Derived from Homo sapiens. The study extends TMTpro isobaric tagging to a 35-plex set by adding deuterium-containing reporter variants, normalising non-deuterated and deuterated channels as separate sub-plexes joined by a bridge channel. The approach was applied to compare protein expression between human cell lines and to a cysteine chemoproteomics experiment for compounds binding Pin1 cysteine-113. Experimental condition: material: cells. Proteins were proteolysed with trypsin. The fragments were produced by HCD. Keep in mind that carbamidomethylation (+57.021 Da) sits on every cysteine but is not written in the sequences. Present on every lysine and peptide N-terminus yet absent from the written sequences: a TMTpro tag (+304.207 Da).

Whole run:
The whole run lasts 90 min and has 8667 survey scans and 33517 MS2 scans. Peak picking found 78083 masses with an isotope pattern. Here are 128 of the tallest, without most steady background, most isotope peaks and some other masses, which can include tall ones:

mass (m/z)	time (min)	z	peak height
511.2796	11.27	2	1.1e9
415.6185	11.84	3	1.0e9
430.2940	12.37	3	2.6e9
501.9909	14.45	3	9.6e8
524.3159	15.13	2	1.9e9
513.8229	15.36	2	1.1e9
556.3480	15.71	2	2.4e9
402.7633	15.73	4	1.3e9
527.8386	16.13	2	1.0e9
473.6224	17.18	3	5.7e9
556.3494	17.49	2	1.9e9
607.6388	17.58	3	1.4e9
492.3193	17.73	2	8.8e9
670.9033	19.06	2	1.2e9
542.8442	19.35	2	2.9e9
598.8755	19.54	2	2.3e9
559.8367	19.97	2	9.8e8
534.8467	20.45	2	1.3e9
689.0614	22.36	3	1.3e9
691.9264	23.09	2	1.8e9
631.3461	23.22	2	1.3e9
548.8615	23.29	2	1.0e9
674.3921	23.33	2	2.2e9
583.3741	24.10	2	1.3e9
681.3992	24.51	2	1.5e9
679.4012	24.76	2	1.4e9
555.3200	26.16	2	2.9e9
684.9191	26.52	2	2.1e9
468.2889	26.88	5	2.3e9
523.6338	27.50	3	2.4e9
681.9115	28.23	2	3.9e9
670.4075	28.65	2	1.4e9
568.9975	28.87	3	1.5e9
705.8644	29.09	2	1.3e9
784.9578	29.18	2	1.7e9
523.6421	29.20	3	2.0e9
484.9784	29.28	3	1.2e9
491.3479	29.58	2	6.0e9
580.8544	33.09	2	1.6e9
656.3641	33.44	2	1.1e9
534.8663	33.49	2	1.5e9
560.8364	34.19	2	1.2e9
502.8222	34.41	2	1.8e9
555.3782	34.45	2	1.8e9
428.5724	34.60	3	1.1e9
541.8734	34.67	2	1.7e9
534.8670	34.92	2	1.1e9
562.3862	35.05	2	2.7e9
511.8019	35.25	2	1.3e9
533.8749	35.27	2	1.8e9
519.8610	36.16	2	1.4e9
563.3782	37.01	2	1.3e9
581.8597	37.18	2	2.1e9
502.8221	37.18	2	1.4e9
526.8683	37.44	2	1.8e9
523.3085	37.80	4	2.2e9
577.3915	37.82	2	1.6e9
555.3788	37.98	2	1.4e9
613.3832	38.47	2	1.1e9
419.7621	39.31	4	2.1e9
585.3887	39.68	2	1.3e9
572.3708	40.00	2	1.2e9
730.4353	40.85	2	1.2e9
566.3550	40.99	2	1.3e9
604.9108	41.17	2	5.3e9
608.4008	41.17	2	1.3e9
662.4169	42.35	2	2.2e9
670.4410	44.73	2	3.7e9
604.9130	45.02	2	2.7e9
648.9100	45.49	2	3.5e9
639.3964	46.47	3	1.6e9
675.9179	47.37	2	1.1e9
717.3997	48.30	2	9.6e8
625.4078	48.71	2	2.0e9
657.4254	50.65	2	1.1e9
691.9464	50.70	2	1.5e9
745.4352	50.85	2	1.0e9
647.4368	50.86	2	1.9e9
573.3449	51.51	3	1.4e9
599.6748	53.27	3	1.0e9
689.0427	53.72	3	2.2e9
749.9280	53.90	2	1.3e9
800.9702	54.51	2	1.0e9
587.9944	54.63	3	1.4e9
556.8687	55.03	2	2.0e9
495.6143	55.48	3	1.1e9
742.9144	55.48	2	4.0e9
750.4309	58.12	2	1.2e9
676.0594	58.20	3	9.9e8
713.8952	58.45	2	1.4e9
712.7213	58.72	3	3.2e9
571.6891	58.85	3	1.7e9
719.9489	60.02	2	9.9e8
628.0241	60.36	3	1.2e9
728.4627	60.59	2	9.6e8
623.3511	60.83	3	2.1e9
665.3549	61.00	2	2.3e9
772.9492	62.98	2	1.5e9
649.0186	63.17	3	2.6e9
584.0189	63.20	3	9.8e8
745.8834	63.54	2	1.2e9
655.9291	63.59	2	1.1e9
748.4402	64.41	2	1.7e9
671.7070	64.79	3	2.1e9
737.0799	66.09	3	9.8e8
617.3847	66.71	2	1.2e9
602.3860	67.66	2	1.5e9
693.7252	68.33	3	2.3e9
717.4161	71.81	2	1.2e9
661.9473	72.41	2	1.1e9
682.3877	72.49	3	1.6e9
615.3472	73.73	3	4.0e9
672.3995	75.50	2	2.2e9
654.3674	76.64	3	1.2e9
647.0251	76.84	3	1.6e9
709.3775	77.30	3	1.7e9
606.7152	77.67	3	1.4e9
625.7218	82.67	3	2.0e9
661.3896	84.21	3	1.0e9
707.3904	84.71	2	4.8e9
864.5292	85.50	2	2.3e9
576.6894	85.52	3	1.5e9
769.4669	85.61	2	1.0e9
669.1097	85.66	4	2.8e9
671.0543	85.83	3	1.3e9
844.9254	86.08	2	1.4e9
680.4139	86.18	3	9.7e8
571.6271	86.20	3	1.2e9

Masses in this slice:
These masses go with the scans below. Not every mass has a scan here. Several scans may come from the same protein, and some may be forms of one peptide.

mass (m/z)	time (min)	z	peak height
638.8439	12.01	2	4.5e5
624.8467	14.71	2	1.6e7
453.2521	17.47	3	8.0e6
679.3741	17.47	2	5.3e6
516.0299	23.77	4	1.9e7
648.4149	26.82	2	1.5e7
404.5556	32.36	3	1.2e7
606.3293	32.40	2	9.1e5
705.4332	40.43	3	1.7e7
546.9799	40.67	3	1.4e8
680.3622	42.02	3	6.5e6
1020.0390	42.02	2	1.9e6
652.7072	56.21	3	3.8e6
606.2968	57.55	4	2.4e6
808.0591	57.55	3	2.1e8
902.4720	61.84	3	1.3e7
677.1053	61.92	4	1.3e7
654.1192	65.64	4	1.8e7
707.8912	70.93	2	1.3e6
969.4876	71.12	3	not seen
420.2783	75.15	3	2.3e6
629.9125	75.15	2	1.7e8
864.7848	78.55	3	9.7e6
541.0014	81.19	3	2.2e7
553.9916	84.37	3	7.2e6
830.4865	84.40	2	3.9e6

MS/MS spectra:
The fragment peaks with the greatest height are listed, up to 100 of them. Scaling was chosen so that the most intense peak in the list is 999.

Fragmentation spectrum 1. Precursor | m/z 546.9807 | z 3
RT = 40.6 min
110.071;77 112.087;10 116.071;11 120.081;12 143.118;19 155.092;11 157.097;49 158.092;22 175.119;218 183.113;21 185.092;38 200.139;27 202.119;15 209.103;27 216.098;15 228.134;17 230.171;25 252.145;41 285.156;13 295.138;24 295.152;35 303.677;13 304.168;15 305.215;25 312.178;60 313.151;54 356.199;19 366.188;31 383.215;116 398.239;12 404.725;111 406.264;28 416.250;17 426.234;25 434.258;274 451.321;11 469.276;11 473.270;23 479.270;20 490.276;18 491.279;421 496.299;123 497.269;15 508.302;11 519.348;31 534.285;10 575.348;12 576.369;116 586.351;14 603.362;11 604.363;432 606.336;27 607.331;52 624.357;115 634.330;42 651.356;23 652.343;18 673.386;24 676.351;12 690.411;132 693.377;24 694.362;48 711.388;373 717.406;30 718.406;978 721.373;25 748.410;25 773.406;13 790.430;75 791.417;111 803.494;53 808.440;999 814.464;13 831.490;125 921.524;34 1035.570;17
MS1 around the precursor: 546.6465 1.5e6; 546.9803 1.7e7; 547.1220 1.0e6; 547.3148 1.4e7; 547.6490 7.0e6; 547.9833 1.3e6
Peak labels:
- 175.119: y1
- 312.178: y2
- 383.215: y3
- 496.299: y4
- 624.357: y5
- 711.388: y6
- 356.199: y6^2+
- 808.440: y7
- 404.725: y7^2+
- 921.524: y8
- 1035.570: y9
- 434.258: b1
- 491.279: b2
- 604.363: b3
- 718.406: b4
- 831.490: b5
- 158.092: y1-NH3
- 295.152: y2-NH3
- 366.188: y3-NH3
- 479.270: y4-NH3
- 607.331: y5-NH3
- 304.168: y5-NH3^2+
- 693.377: y6-H2O
- 694.362: y6-NH3
- 790.430: y7-H2O
- 791.417: y7-NH3
- 473.270: b2-H2O
- 586.351: b3-H2O
- 814.464: b5-NH3
- 406.264: a1
- 576.369: a3
- 690.411: a4
- 803.494: a5
- 157.097: int PS-CO
- 185.092: int PS
- 200.139: int LN-CO
- 209.103: int AH
- 216.098: int SQ
- 228.134: int LN
- 285.156: int GLN
- 295.138: int PSQ-H2O
- 313.151: int PSQ
- 398.239: int GLNL
- 426.234: int LPSQ
- 497.269: int PSQLA
- 634.330: int PSQLAH
- 110.071: immonium H
- 112.087: immonium R-NH3
- 305.215: cleaved tag
Match: EGLNLPSQLAHR (99%)
Source protein: Replication factor C subunit 3 (RFC3, P40938)

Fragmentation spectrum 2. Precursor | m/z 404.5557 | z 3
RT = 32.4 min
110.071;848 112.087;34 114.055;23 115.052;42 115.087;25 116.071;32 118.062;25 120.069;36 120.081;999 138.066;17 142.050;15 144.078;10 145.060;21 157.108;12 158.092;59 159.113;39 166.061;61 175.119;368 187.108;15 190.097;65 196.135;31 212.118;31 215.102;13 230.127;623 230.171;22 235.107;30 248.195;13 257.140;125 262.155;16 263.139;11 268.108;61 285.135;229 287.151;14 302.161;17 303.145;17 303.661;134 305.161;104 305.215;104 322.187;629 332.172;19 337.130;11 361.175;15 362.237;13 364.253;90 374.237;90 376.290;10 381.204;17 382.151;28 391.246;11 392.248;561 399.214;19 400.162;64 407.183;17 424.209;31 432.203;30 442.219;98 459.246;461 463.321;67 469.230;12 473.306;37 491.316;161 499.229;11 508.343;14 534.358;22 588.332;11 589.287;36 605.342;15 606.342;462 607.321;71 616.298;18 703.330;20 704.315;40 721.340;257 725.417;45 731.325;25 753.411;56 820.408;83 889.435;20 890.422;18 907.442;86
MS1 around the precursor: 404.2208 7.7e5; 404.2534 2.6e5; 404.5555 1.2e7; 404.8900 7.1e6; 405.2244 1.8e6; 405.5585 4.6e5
Peak labels:
- 175.119: y1
- 322.187: y2
- 459.246: y3
- 230.127: y3^2+
- 303.661: y4^2+
- 721.340: y5
- 361.175: y5^2+
- 820.408: y6
- 392.248: b1
- 491.316: b2
- 606.342: b3
- 753.411: b4
- 157.108: y1-H2O
- 158.092: y1-NH3
- 305.161: y2-NH3
- 442.219: y3-NH3
- 589.287: y4-NH3
- 703.330: y5-H2O
- 704.315: y5-NH3
- 473.306: b2-H2O
- 588.332: b3-H2O
- 364.253: a1
- 463.321: a2
- 725.417: a4
- 187.108: int VD-CO
- 215.102: int VD
- 257.140: int FH-CO
- 285.135: int FH
- 400.162: int DFH
- 432.203: int FHF
- 499.229: int VDFH
- 110.071: immonium H
- 112.087: immonium R-NH3
- 120.081: immonium F
- 305.215: cleaved tag
Match: SVDFHFR (99%)
Source protein: Targeting protein for Xklp2 (TPX2, Q9ULW0)

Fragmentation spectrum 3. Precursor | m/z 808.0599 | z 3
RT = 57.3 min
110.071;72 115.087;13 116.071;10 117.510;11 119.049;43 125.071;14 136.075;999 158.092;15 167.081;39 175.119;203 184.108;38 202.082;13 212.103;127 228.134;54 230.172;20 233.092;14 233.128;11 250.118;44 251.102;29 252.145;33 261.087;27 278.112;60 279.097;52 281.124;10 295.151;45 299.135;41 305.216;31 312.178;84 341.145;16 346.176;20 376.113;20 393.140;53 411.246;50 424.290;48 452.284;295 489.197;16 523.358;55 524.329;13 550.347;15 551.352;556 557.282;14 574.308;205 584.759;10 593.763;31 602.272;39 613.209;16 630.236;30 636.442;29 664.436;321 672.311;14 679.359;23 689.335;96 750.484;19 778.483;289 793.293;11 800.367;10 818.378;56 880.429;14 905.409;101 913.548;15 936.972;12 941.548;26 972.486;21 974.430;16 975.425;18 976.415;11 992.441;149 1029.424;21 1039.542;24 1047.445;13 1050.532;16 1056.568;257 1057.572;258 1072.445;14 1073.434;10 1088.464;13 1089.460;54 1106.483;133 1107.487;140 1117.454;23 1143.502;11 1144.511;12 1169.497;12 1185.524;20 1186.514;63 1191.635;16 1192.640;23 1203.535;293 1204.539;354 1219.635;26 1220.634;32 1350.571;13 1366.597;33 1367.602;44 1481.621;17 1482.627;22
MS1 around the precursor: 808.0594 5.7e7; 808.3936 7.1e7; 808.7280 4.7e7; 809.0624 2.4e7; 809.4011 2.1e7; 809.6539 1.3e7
Peak labels:
- 175.119: y1
- 312.178: y2
- 411.246: y3
- 574.308: y4
- 689.335: y5
- 818.378: y6
- 905.409: y7
- 992.441: y8
- 1106.483: y9
- 1203.535: y10
- 602.272: y10^2+
- 1366.597: y11
- 1481.621: y12
- 452.284: b1
- 551.352: b2
- 664.436: b3
- 778.483: b4
- 941.548: b5
- 1056.568: b6
- 1219.635: b7
- 158.092: y1-NH3
- 295.151: y2-NH3
- 557.282: y4-NH3
- 672.311: y5-NH3
- 800.367: y6-H2O
- 974.430: y8-H2O
- 975.425: y8-NH3
- 1088.464: y9-H2O
- 1089.460: y9-NH3
- 1185.524: y10-H2O
- 1186.514: y10-NH3
- 593.763: y10-NH3^2+
- 1039.542: b6-NH3
- 424.290: a1
- 523.358: a2
- 636.442: a3
- 750.484: a4
- 913.548: a5
- 1191.635: a7
- 184.108: int PN-CO
- 202.082: int NS
- 212.103: int PN
- 228.134: int IN
- 250.118: int NY-CO
- 251.102: int YD-CO
- 278.112: int NY
- 279.097: int YD
- 281.124: int PNS-H2O
- 299.135: int PNS
- 393.140: int NYD
- 630.236: int PNSSED
- 110.071: immonium H
- 136.075: immonium Y
- 305.216: cleaved tag
- 1057.572: b6 iso1
- 1107.487: y9 iso1
- 1192.640: a7 iso1
- 1204.539: y10 iso1
- 1220.634: b7 iso1
- 1367.602: y11 iso1
- 1482.627: y12 iso1
Match: FVINYDYPNSSEDYVHR (99%)
Source protein: Probable ATP-dependent RNA helicase DDX17 (DDX17, Q92841)

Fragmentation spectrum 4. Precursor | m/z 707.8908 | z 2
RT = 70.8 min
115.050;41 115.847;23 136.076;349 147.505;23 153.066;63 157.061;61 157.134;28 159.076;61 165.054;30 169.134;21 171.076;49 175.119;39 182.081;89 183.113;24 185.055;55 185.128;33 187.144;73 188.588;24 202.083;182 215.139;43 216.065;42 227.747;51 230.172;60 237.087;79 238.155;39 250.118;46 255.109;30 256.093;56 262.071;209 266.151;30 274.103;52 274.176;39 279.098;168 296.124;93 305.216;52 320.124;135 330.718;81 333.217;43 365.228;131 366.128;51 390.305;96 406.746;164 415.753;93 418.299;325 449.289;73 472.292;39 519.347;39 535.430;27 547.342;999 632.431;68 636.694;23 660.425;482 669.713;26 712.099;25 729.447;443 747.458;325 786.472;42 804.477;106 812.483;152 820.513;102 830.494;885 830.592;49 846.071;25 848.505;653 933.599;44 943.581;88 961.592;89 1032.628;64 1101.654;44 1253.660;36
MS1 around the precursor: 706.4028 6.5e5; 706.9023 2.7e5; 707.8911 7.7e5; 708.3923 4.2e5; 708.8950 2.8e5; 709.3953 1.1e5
Peak labels:
- 182.081: y1
- 296.124: y2
- 418.299: b1
- 547.342: b2
- 660.425: b3
- 747.458: b4
- 848.505: b5
- 961.592: b6
- 1032.628: b7
- 279.098: y2-NH3
- 366.128: y3-NH3
- 729.447: b4-H2O
- 830.494: b5-H2O
- 943.581: b6-H2O
- 1101.654: b8-H2O
- 390.305: a1
- 519.347: a2
- 632.431: a3
- 820.513: a5
- 933.599: a6
- 157.134: int IA-CO
- 159.076: int AS
- 185.128: int IA
- 187.144: int TI-CO
- 202.083: int SN
- 215.139: int TI
- 136.076: immonium Y
- 305.216: cleaved tag
Match: IEISTIASNY (99%)
Source protein: Replication factor C subunit 3 (RFC3, P40938)

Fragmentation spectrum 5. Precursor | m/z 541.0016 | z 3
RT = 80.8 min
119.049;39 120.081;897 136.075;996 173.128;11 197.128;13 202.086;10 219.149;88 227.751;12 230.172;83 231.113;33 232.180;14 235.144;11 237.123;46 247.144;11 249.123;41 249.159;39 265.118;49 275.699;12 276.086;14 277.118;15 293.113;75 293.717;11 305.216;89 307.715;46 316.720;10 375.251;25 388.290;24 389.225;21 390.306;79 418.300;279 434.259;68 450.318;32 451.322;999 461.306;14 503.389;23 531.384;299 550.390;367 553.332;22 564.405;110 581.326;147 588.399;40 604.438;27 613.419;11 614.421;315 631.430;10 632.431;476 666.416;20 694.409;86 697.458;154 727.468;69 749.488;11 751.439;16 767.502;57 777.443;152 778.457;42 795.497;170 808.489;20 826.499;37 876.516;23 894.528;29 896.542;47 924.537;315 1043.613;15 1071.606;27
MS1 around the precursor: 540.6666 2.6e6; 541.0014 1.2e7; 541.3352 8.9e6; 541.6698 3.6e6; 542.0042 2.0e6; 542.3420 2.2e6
Peak labels:
- 451.322: y1
- 550.390: y2
- 275.699: y2^2+
- 697.458: y3
- 826.499: y4
- 418.300: b1
- 531.384: b2
- 632.431: b3
- 795.497: b4
- 924.537: b5
- 1071.606: b6
- 808.489: y4-H2O
- 614.421: b3-H2O
- 390.306: a1
- 503.389: a2
- 604.438: a3
- 767.502: a4
- 896.542: a5
- 1043.613: a6
- 219.149: int FV-CO
- 237.123: int TY-CO
- 247.144: int FV
- 249.123: int EF-CO
- 265.118: int TY
- 277.118: int EF
- 293.113: int YE
- 120.081: immonium F
- 136.075: immonium Y
- 305.216: cleaved tag
Match: LLTYEFVK (99%)
Source protein: Melanoma-associated antigen D1 (MAGED1, Q9Y5V3)

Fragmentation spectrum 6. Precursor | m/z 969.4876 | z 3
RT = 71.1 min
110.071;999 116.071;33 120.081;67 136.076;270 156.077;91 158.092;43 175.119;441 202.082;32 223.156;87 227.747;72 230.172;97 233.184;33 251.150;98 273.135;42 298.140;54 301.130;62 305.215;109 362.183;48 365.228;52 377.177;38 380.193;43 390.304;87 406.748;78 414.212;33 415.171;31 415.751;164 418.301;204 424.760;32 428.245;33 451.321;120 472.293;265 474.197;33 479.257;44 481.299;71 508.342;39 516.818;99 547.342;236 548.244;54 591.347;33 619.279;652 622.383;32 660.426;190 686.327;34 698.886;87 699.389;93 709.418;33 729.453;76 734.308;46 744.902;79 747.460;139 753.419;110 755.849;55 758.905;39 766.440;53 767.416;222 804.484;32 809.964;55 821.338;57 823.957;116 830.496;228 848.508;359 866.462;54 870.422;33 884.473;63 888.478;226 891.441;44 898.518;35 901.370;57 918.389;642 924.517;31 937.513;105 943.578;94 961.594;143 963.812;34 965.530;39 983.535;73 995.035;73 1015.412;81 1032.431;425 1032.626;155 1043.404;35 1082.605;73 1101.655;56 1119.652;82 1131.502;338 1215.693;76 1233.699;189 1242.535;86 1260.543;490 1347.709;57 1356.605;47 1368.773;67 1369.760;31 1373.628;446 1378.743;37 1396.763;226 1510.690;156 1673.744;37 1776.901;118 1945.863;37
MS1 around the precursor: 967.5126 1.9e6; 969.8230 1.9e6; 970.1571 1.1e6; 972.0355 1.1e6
Relative to scan 4, this peptide measures about 1491.67 Da heavier. Shared peaks include that scan's b1, b2, b3, b4, b5, b6 and b7. Shifted by that mass: scan 4's y1 to 1673.744 (y15 here).
Peak labels:
- 175.119: y1
- 377.177: y3
- 548.244: y5
- 619.279: y6
- 734.308: y7
- 821.338: y8
- 918.389: y9
- 1032.431: y10
- 1131.502: y11
- 1260.543: y12
- 1373.628: y13
- 1510.690: y14
- 755.849: y14^2+
- 1673.744: y15
- 1945.863: y18
- 418.301: b1
- 547.342: b2
- 660.426: b3
- 747.460: b4
- 848.508: b5
- 961.594: b6
- 1032.626: b7
- 1119.652: b8
- 1233.699: b9
- 1396.763: b10
- 767.416: b11^2+
- 823.957: b12^2+
- 888.478: b13^2+
- 995.035: b15^2+
- 158.092: y1-NH3
- 474.197: y4-NH3
- 901.370: y9-NH3
- 1015.412: y10-NH3
- 1242.535: y12-H2O
- 1356.605: y13-NH3
- 729.453: b4-H2O
- 830.496: b5-H2O
- 943.578: b6-H2O
- 1101.655: b8-H2O
- 1215.693: b9-H2O
- 1378.743: b10-H2O
- 758.905: b11-NH3^2+
- 390.304: a1
- 1368.773: a10
- 963.812: precursor-NH3^3+
- 202.082: int SN
- 223.156: int HL-CO
- 251.150: int HL
- 273.135: int YH-CO
- 301.130: int YH
- 362.183: int HLE-H2O
- 380.193: int HLE
- 414.212: int YHL
- 415.171: int NYH
- 110.071: immonium H
- 136.076: immonium Y
- 305.215: cleaved tag
Match: IEISTIASNYHLEVNPSDAGNSDR (99%)
Source protein: Replication factor C subunit 3 (RFC3, P40938)

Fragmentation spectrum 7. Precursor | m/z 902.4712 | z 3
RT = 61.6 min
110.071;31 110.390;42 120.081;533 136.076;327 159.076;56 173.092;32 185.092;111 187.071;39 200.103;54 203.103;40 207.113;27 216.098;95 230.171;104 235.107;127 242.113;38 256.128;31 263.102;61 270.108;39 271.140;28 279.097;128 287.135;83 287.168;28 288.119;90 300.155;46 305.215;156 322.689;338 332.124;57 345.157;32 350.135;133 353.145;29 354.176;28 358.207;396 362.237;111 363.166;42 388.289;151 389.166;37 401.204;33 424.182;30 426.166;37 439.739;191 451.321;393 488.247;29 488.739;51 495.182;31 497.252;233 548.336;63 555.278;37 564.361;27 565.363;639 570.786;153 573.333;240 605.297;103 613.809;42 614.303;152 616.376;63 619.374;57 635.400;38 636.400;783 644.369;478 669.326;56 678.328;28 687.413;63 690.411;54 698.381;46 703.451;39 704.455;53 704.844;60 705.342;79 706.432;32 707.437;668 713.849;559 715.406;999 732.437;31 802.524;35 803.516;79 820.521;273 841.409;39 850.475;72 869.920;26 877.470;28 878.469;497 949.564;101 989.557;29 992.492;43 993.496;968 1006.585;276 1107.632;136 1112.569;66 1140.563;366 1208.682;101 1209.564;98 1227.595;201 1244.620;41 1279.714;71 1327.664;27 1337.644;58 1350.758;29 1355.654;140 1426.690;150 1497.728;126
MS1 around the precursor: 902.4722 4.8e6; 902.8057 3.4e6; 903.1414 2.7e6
Peak labels:
- 451.321: y1
- 565.363: y2
- 636.400: y3
- 707.437: y4
- 820.521: y5
- 949.564: y6
- 1006.585: y7
- 1107.632: y8
- 1208.682: y9
- 1279.714: y10
- 1350.758: y11
- 362.237: b1
- 573.333: b3
- 644.369: b4
- 715.406: b5
- 878.469: b6
- 993.496: b7
- 1140.563: b8
- 1227.595: b9
- 1355.654: b10
- 1426.690: b11
- 1497.728: b12
- 548.336: y2-NH3
- 619.374: y3-NH3
- 690.411: y4-NH3
- 989.557: y7-NH3
- 698.381: b5-NH3
- 1337.644: b10-H2O
- 616.376: a4
- 687.413: a5
- 850.475: a6
- 1112.569: a8
- 1327.664: a10
- 159.076: int TG
- 173.092: int AT
- 185.092: int TT-H2O
- 187.071: int GE
- 200.103: int QA
- 203.103: int TT
- 207.113: int AY-CO
- 216.098: int SQ
- 235.107: int AY
- 263.102: int DF
- 270.108: int TGE-H2O
- 271.140: int QAA
- 279.097: int YD
- 287.135: int SQA
- 288.119: int TGE
- 300.155: int GEL
- 345.157: int FSQ-H2O
- 350.135: int AYD
- 354.176: int PNAA
- 363.166: int FSQ
- 389.166: int TTGE
- 401.204: int TGEL
- 426.166: int YDF
- 120.081: immonium F
- 136.076: immonium Y
- 305.215: cleaved tag
Match: GPNAAYDFSQAATTGELAANK (99%)
Source protein: Melanoma-associated antigen D1 (MAGED1, Q9Y5V3)

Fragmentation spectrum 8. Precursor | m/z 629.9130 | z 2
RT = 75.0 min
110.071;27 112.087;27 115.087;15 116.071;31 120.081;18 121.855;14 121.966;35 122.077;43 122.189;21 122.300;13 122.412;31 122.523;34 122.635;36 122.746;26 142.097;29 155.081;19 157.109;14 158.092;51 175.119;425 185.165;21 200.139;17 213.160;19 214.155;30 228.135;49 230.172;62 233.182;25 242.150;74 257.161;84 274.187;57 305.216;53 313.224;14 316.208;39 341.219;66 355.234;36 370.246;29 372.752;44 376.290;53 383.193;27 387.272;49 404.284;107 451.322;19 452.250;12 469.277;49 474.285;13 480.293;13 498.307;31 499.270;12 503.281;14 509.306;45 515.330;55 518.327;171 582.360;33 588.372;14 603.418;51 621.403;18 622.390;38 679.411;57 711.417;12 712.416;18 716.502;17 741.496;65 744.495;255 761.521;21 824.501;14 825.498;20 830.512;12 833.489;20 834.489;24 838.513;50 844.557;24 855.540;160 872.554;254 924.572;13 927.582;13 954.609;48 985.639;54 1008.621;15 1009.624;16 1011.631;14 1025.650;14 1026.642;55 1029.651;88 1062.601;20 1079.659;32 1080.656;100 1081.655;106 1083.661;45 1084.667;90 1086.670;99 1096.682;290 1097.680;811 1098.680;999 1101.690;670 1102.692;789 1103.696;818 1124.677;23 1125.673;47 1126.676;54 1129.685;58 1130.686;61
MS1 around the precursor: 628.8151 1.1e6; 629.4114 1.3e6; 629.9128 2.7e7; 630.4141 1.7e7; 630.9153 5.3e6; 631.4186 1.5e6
Peak labels:
- 175.119: y1
- 274.187: y2
- 387.272: y3
- 515.330: y4
- 741.496: y6
- 855.540: y7
- 404.284: b1
- 518.327: b2
- 744.495: b4
- 872.554: b5
- 985.639: b6
- 157.109: y1-H2O
- 158.092: y1-NH3
- 257.161: y2-NH3
- 370.246: y3-NH3
- 498.307: y4-NH3
- 838.513: y7-NH3
- 376.290: a1
- 603.418: a3
- 716.502: a4
- 844.557: a5
- 621.403: precursor-NH3^2+
- 341.219: int NLL
- 355.234: int LLQ
- 469.277: int NLLQ
- 112.087: immonium R-NH3
- 305.216: cleaved tag
Match: VNLLQIVR (99%)
Source protein: NADH dehydrogenase [ubiquinone] 1 beta subcomplex subunit 1 (NDUFB1, O75438)

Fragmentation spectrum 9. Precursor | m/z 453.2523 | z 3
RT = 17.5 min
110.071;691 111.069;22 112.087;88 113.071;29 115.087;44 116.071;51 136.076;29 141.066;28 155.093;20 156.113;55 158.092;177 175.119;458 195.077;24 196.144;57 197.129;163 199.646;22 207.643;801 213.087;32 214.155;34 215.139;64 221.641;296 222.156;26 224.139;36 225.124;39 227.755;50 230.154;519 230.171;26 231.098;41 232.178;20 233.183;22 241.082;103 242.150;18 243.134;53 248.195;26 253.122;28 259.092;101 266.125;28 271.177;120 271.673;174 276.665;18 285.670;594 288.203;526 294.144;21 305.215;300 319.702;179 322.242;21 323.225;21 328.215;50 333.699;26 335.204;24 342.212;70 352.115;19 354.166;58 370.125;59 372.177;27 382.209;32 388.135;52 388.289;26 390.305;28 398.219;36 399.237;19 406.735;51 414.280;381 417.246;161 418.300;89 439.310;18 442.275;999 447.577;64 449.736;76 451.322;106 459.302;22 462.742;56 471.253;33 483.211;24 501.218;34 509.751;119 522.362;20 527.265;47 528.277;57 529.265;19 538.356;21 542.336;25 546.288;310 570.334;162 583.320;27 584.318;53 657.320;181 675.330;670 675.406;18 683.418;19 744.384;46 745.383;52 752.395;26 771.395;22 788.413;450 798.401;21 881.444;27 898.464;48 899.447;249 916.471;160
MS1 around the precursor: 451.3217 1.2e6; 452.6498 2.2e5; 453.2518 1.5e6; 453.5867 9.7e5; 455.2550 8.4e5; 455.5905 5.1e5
Peak labels:
- 175.119: y1
- 288.203: y2
- 417.246: y3
- 546.288: y4
- 675.330: y5
- 788.413: y6
- 916.471: y7
- 442.275: b1
- 221.641: b1^2+
- 570.334: b2
- 285.670: b2^2+
- 683.418: b3
- 342.212: b3^2+
- 406.735: b4^2+
- 471.253: b5^2+
- 158.092: y1-NH3
- 271.177: y2-NH3
- 399.237: y3-H2O
- 528.277: y4-H2O
- 529.265: y4-NH3
- 657.320: y5-H2O
- 771.395: y6-NH3
- 898.464: y7-H2O
- 899.447: y7-NH3
- 449.736: y7-H2O^2+
- 276.665: b2-H2O^2+
- 333.699: b3-NH3^2+
- 398.219: b4-NH3^2+
- 462.742: b5-NH3^2+
- 527.265: b6-NH3^2+
- 583.320: b7-H2O^2+
- 414.280: a1
- 542.336: a2
- 447.577: precursor-NH3^3+
- 214.155: int QL-CO
- 215.139: int LE-CO
- 225.124: int LE-H2O
- 231.098: int EE-CO
- 241.082: int EE-H2O
- 242.150: int QL
- 243.134: int LE
- 259.092: int EE
- 354.166: int LEE-H2O
- 370.125: int EEE-H2O
- 372.177: int LEE
- 388.135: int EEE
- 501.218: int LEEE
- 110.071: immonium H
- 112.087: immonium R-NH3
- 305.215: cleaved tag
Match: HQLEEELR (99%)
Source protein: Targeting protein for Xklp2 (TPX2, Q9ULW0)

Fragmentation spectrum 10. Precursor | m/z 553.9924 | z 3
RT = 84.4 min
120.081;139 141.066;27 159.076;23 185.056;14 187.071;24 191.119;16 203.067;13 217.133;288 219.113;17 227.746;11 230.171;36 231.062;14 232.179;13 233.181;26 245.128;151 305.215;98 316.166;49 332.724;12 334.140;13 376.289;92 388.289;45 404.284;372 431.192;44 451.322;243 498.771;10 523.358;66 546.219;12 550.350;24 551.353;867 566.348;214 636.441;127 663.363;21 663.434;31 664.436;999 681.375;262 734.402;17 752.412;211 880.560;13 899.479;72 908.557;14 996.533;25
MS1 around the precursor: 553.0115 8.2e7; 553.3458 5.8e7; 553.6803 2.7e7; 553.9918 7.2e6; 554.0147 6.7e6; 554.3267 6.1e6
Peak labels:
- 451.322: y1
- 566.348: y2
- 681.375: y3
- 752.412: y4
- 899.479: y5
- 996.533: y6
- 498.771: y6^2+
- 404.284: b1
- 551.353: b2
- 664.436: b3
- 908.557: b5
- 663.363: y3-H2O
- 734.402: y4-H2O
- 376.289: a1
- 523.358: a2
- 636.441: a3
- 880.560: a5
- 159.076: int AD-CO
- 187.071: int AD
- 191.119: int FA-CO
- 203.067: int DD-CO
- 217.133: int PF-CO
- 219.113: int FA
- 231.062: int DD
- 245.128: int PF
- 316.166: int PFA
- 334.140: int FAD
- 431.192: int PFAD
- 546.219: int PFADD
- 120.081: immonium F
- 305.215: cleaved tag
Match: VFLPFADDK (99%)
Source protein: X-ray repair cross-complementing protein 6 (XRCC6, P12956)

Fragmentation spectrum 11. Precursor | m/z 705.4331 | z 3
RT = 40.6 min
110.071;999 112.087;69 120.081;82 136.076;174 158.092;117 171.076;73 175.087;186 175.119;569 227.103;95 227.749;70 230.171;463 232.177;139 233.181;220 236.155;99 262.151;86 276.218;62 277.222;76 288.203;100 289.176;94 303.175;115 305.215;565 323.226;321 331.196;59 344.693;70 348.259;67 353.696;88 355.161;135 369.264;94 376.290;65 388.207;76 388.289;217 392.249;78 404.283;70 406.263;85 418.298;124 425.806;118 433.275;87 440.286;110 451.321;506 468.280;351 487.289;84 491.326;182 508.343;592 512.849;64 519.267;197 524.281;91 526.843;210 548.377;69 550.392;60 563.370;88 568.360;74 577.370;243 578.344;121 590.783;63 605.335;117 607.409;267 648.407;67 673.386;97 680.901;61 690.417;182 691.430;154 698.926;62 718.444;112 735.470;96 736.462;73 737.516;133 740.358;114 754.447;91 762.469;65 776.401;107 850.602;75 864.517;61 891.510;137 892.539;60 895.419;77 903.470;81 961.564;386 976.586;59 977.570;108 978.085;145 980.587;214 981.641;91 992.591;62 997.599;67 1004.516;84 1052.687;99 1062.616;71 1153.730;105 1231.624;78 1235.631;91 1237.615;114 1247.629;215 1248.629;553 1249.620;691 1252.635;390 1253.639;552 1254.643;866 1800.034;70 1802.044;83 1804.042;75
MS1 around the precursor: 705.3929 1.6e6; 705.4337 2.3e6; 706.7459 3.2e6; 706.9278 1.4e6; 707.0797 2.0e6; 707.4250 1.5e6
Peak labels:
- 451.321: y1
- 508.343: y2
- 607.409: y3
- 735.470: y4
- 864.517: y5
- 961.564: y6
- 1062.616: y7
- 737.516: b1
- 369.264: b1^2+
- 850.602: b2
- 425.806: b2^2+
- 981.641: b3
- 491.326: b3^2+
- 1052.687: b4
- 526.843: b4^2+
- 1153.730: b5
- 577.370: b5^2+
- 690.417: b7^2+
- 754.447: b8^2+
- 718.444: y4-NH3
- 568.360: b5-H2O^2+
- 355.161: int PEQ
- 305.215: cleaved tag
Match: KIMATPEQVGK (99%)
Source protein: X-ray repair cross-complementing protein 6 (XRCC6, P12956)

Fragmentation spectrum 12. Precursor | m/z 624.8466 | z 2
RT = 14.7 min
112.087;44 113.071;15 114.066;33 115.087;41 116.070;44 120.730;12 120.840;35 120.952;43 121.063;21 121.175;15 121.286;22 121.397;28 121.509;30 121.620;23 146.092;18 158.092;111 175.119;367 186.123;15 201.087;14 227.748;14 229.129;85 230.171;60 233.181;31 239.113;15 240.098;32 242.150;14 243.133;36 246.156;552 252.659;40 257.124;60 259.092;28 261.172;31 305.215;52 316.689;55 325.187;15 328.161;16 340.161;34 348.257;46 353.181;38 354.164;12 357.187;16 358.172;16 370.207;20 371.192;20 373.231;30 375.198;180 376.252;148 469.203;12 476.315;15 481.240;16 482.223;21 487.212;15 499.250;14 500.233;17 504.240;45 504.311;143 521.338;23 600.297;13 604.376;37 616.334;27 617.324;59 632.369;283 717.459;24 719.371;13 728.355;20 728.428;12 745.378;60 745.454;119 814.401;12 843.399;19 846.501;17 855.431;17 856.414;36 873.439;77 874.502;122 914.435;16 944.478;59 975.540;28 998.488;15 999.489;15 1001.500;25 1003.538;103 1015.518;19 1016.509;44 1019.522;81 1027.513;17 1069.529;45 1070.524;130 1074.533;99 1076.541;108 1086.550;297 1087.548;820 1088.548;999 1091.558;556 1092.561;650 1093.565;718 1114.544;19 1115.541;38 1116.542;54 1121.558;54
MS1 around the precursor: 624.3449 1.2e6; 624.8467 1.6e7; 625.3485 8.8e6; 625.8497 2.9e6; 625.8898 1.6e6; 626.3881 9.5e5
Peak labels:
- 175.119: y1
- 246.156: y2
- 375.198: y3
- 504.240: y4
- 617.324: y5
- 745.378: y6
- 873.439: y7
- 376.252: b1
- 504.311: b2
- 632.369: b3
- 745.454: b4
- 874.502: b5
- 1003.538: b6
- 158.092: y1-NH3
- 229.129: y2-NH3
- 357.187: y3-H2O
- 358.172: y3-NH3
- 487.212: y4-NH3
- 600.297: y5-NH3
- 728.355: y6-NH3
- 855.431: y7-H2O
- 856.414: y7-NH3
- 728.428: b4-NH3
- 348.257: a1
- 476.315: a2
- 604.376: a3
- 717.459: a4
- 846.501: a5
- 975.540: a6
- 616.334: precursor-NH3^2+
- 353.181: int QLE-H2O
- 370.207: int QQL
- 371.192: int QLE
- 499.250: int QQLE
- 500.233: int QLEE
- 112.087: immonium R-NH3
- 305.215: cleaved tag
Match: AQQLEEAR (99%)
Source protein: Targeting protein for Xklp2 (TPX2, Q9ULW0)

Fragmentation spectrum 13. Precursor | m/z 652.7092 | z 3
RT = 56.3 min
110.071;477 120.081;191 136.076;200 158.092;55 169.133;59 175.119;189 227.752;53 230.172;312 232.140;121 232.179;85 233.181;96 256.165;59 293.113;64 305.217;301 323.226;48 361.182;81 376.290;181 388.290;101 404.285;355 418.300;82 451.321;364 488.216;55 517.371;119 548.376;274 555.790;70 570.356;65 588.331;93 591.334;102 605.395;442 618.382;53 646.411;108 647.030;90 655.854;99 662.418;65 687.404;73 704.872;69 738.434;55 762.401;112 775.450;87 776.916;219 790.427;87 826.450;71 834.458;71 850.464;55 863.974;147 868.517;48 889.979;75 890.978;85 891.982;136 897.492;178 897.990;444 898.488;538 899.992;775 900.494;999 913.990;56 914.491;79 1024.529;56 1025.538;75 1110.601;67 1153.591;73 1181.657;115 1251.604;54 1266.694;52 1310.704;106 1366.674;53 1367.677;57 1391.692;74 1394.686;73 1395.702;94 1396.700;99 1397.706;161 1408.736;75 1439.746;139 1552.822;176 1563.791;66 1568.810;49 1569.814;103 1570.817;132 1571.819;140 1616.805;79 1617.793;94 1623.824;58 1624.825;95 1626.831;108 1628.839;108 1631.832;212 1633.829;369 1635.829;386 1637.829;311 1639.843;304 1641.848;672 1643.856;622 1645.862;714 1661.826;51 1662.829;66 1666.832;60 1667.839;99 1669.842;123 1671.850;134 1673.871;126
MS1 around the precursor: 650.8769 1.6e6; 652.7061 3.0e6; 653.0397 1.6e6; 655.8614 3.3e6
Peak labels: nothing assigned
Match: not identified

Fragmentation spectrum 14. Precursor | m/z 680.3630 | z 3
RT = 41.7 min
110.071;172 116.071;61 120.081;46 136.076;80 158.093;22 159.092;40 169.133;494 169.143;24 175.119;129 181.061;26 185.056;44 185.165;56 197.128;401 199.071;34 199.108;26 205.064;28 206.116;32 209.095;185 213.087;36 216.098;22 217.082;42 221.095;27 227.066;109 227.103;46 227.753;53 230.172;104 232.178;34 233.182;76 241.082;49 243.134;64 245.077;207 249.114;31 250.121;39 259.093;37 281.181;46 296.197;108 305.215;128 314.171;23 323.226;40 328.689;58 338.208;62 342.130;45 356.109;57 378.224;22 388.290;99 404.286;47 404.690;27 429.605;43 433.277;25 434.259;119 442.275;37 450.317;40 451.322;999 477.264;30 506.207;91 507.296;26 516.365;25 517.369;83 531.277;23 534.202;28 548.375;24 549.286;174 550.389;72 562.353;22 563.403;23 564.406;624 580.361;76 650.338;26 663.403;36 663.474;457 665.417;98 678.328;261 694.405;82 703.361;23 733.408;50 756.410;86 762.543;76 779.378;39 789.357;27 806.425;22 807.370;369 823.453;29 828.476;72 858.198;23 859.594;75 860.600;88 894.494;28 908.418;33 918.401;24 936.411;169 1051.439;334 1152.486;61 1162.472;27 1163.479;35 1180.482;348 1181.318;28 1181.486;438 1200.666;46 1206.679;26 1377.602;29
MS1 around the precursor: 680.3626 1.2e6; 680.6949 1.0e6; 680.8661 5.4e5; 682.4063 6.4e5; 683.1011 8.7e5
Peak labels:
- 451.322: y1
- 564.406: y2
- 663.474: y3
- 762.543: y4
- 859.594: y5
- 434.259: b1
- 549.286: b2
- 678.328: b3
- 807.370: b4
- 936.411: b5
- 1051.439: b6
- 1180.482: b7
- 531.277: b2-H2O
- 789.357: b4-H2O
- 918.401: b5-H2O
- 1162.472: b7-H2O
- 650.338: a3
- 779.378: a4
- 908.418: a5
- 1152.486: a7
- 169.133: int PV-CO
- 197.128: int PV
- 199.108: int EP-CO
- 217.082: int DE-CO
- 227.066: int DE-H2O
- 227.103: int EP
- 241.082: int EE-H2O
- 245.077: int DE
- 259.093: int EE
- 296.197: int PVV
- 342.130: int DEP
- 305.215: cleaved tag
- 1163.479: b7-H2O iso1
- 1181.486: b7 iso1
Match: EDEEEDEPVVIK (99%)
Source protein: Targeting protein for Xklp2 (TPX2, Q9ULW0)

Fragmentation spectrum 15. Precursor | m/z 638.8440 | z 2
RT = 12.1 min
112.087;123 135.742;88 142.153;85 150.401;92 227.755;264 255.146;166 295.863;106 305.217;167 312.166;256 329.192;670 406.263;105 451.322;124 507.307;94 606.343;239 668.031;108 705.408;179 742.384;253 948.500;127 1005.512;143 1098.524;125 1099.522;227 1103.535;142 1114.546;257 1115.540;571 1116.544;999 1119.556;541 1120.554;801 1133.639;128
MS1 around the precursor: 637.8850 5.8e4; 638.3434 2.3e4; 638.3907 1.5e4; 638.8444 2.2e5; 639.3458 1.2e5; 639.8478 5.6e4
Peak labels:
- 329.192: y3
- 742.384: y8
- 406.263: b1
- 606.343: b3
- 705.408: b4
- 948.500: b7
- 1005.512: b8
- 255.146: y2-NH3
- 312.166: y3-NH3
- 507.307: a2
- 112.087: immonium R-NH3
- 305.217: cleaved tag
Match: TEAVGGEGPR (99%)
Source protein: Protein spire homolog 1 (SPIRE1, Q08AE8)

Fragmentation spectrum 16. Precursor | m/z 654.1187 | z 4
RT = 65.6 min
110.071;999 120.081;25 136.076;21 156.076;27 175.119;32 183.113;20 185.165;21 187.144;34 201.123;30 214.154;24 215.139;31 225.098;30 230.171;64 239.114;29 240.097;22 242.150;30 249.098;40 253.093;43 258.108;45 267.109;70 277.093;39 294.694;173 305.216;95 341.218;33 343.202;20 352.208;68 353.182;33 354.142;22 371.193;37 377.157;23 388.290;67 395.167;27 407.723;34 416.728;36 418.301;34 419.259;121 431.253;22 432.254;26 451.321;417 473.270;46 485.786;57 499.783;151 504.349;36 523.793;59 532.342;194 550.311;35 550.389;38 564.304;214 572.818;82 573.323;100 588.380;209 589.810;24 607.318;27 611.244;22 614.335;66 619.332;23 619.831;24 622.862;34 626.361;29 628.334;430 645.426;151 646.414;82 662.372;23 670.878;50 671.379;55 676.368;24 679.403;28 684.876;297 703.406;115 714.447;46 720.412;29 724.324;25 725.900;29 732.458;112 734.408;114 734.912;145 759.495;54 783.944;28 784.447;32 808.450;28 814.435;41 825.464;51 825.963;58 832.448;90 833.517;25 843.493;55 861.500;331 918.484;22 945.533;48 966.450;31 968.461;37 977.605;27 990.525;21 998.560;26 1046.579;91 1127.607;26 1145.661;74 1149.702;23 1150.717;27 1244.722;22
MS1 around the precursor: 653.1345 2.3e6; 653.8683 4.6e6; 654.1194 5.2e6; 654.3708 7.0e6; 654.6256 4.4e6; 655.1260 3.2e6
Peak labels:
- 451.321: y1
- 588.380: y2
- 294.694: y2^2+
- 703.406: y3
- 352.208: y3^2+
- 832.448: y4
- 416.728: y4^2+
- 945.533: y5
- 473.270: y5^2+
- 1046.579: y6
- 523.793: y6^2+
- 573.323: y7^2+
- 1244.722: y8
- 622.862: y8^2+
- 679.403: y9^2+
- 419.259: b1
- 532.342: b2
- 645.426: b3
- 732.458: b4
- 861.500: b5
- 998.560: b6
- 499.783: b6^2+
- 1127.607: b7
- 564.304: b7^2+
- 628.334: b8^2+
- 684.876: b9^2+
- 734.408: b10^2+
- 783.944: b11^2+
- 343.202: y3-H2O^2+
- 814.435: y4-H2O
- 407.723: y4-H2O^2+
- 714.447: b4-H2O
- 843.493: b5-H2O
- 619.332: b8-H2O^2+
- 676.368: b9-NH3^2+
- 725.900: b10-NH3^2+
- 825.464: b12-H2O^2+
- 504.349: a2
- 183.113: int LS-H2O
- 187.144: int TL-CO
- 201.123: int LS
- 214.154: int QL-CO
- 215.139: int TL
- 225.098: int DH-CO
- 239.114: int EH-CO
- 240.097: int EQ-H2O
- 242.150: int QL
- 249.098: int EH-H2O
- 253.093: int DH
- 258.108: int EQ
- 267.109: int EH
- 341.218: int QLV
- 353.182: int EQL-H2O
- 354.142: int SEH
- 371.193: int EQL
- 377.157: int HEQ-H2O
- 395.167: int HEQ
- 110.071: immonium H
- 305.216: cleaved tag
- 619.831: b8-H2O^2+ iso1
- 734.912: b10^2+ iso1
- 784.447: b11^2+ iso1
- 825.963: b12-H2O^2+ iso1
Match: NLLSEHEQLVVTLEDHK picked at isotope +1 (99%)
Source protein: Golgi integral membrane protein 4 (GOLIM4, O00461)

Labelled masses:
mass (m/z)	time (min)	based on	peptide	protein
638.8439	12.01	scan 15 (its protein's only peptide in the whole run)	TEAVGGEGPR	SPIRE1 (rests on one peptide)
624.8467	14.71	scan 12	AQQLEEAR	TPX2
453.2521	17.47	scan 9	HQLEEELR	TPX2
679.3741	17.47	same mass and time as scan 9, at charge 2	HQLEEELR	TPX2
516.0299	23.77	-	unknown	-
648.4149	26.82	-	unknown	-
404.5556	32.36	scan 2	SVDFHFR	TPX2
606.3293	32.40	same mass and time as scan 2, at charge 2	SVDFHFR	TPX2
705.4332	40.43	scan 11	KIMATPEQVGK	XRCC6
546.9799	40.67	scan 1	EGLNLPSQLAHR	RFC3
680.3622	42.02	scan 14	EDEEEDEPVVIK	TPX2
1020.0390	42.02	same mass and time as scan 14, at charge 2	EDEEEDEPVVIK	TPX2
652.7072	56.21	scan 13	unknown	-
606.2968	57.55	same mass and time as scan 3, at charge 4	FVINYDYPNSSEDYVHR	DDX17
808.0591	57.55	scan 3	FVINYDYPNSSEDYVHR	DDX17
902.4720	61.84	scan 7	GPNAAYDFSQAATTGELAANK	MAGED1
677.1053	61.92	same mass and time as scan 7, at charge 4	GPNAAYDFSQAATTGELAANK	MAGED1
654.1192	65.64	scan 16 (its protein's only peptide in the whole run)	NLLSEHEQLVVTLEDHK picked at isotope +1	GOLIM4 (rests on one peptide)
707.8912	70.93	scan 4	IEISTIASNY	RFC3
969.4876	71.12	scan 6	IEISTIASNYHLEVNPSDAGNSDR	RFC3
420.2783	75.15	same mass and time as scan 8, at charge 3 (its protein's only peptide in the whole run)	VNLLQIVR	NDUFB1 (rests on one peptide)
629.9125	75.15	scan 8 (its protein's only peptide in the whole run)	VNLLQIVR	NDUFB1 (rests on one peptide)
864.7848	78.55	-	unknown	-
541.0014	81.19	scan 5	LLTYEFVK	MAGED1
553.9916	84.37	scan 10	VFLPFADDK	XRCC6
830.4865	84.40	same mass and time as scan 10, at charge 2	VFLPFADDK	XRCC6

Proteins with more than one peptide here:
- Scans 1, 4 and 6: 3 peptides of Replication factor C subunit 3 (RFC3, P40938). These scans cover residues 82-105 and 203-214 of its 356 residues.
- Scans 2, 9, 12 and 14: 4 peptides of Targeting protein for Xklp2 (TPX2, Q9ULW0). These scans cover residues 257-263, 501-512, 610-617 and 686-693 of its 747 residues.
- Scans 5 and 7: 2 peptides of Melanoma-associated antigen D1 (MAGED1, Q9Y5V3). These scans cover residues 121-141 and 606-613 of its 778 residues.
- Scans 10 and 11: 2 peptides of X-ray repair cross-complementing protein 6 (XRCC6, P12956). These scans cover residues 435-443 and 451-461 of its 609 residues.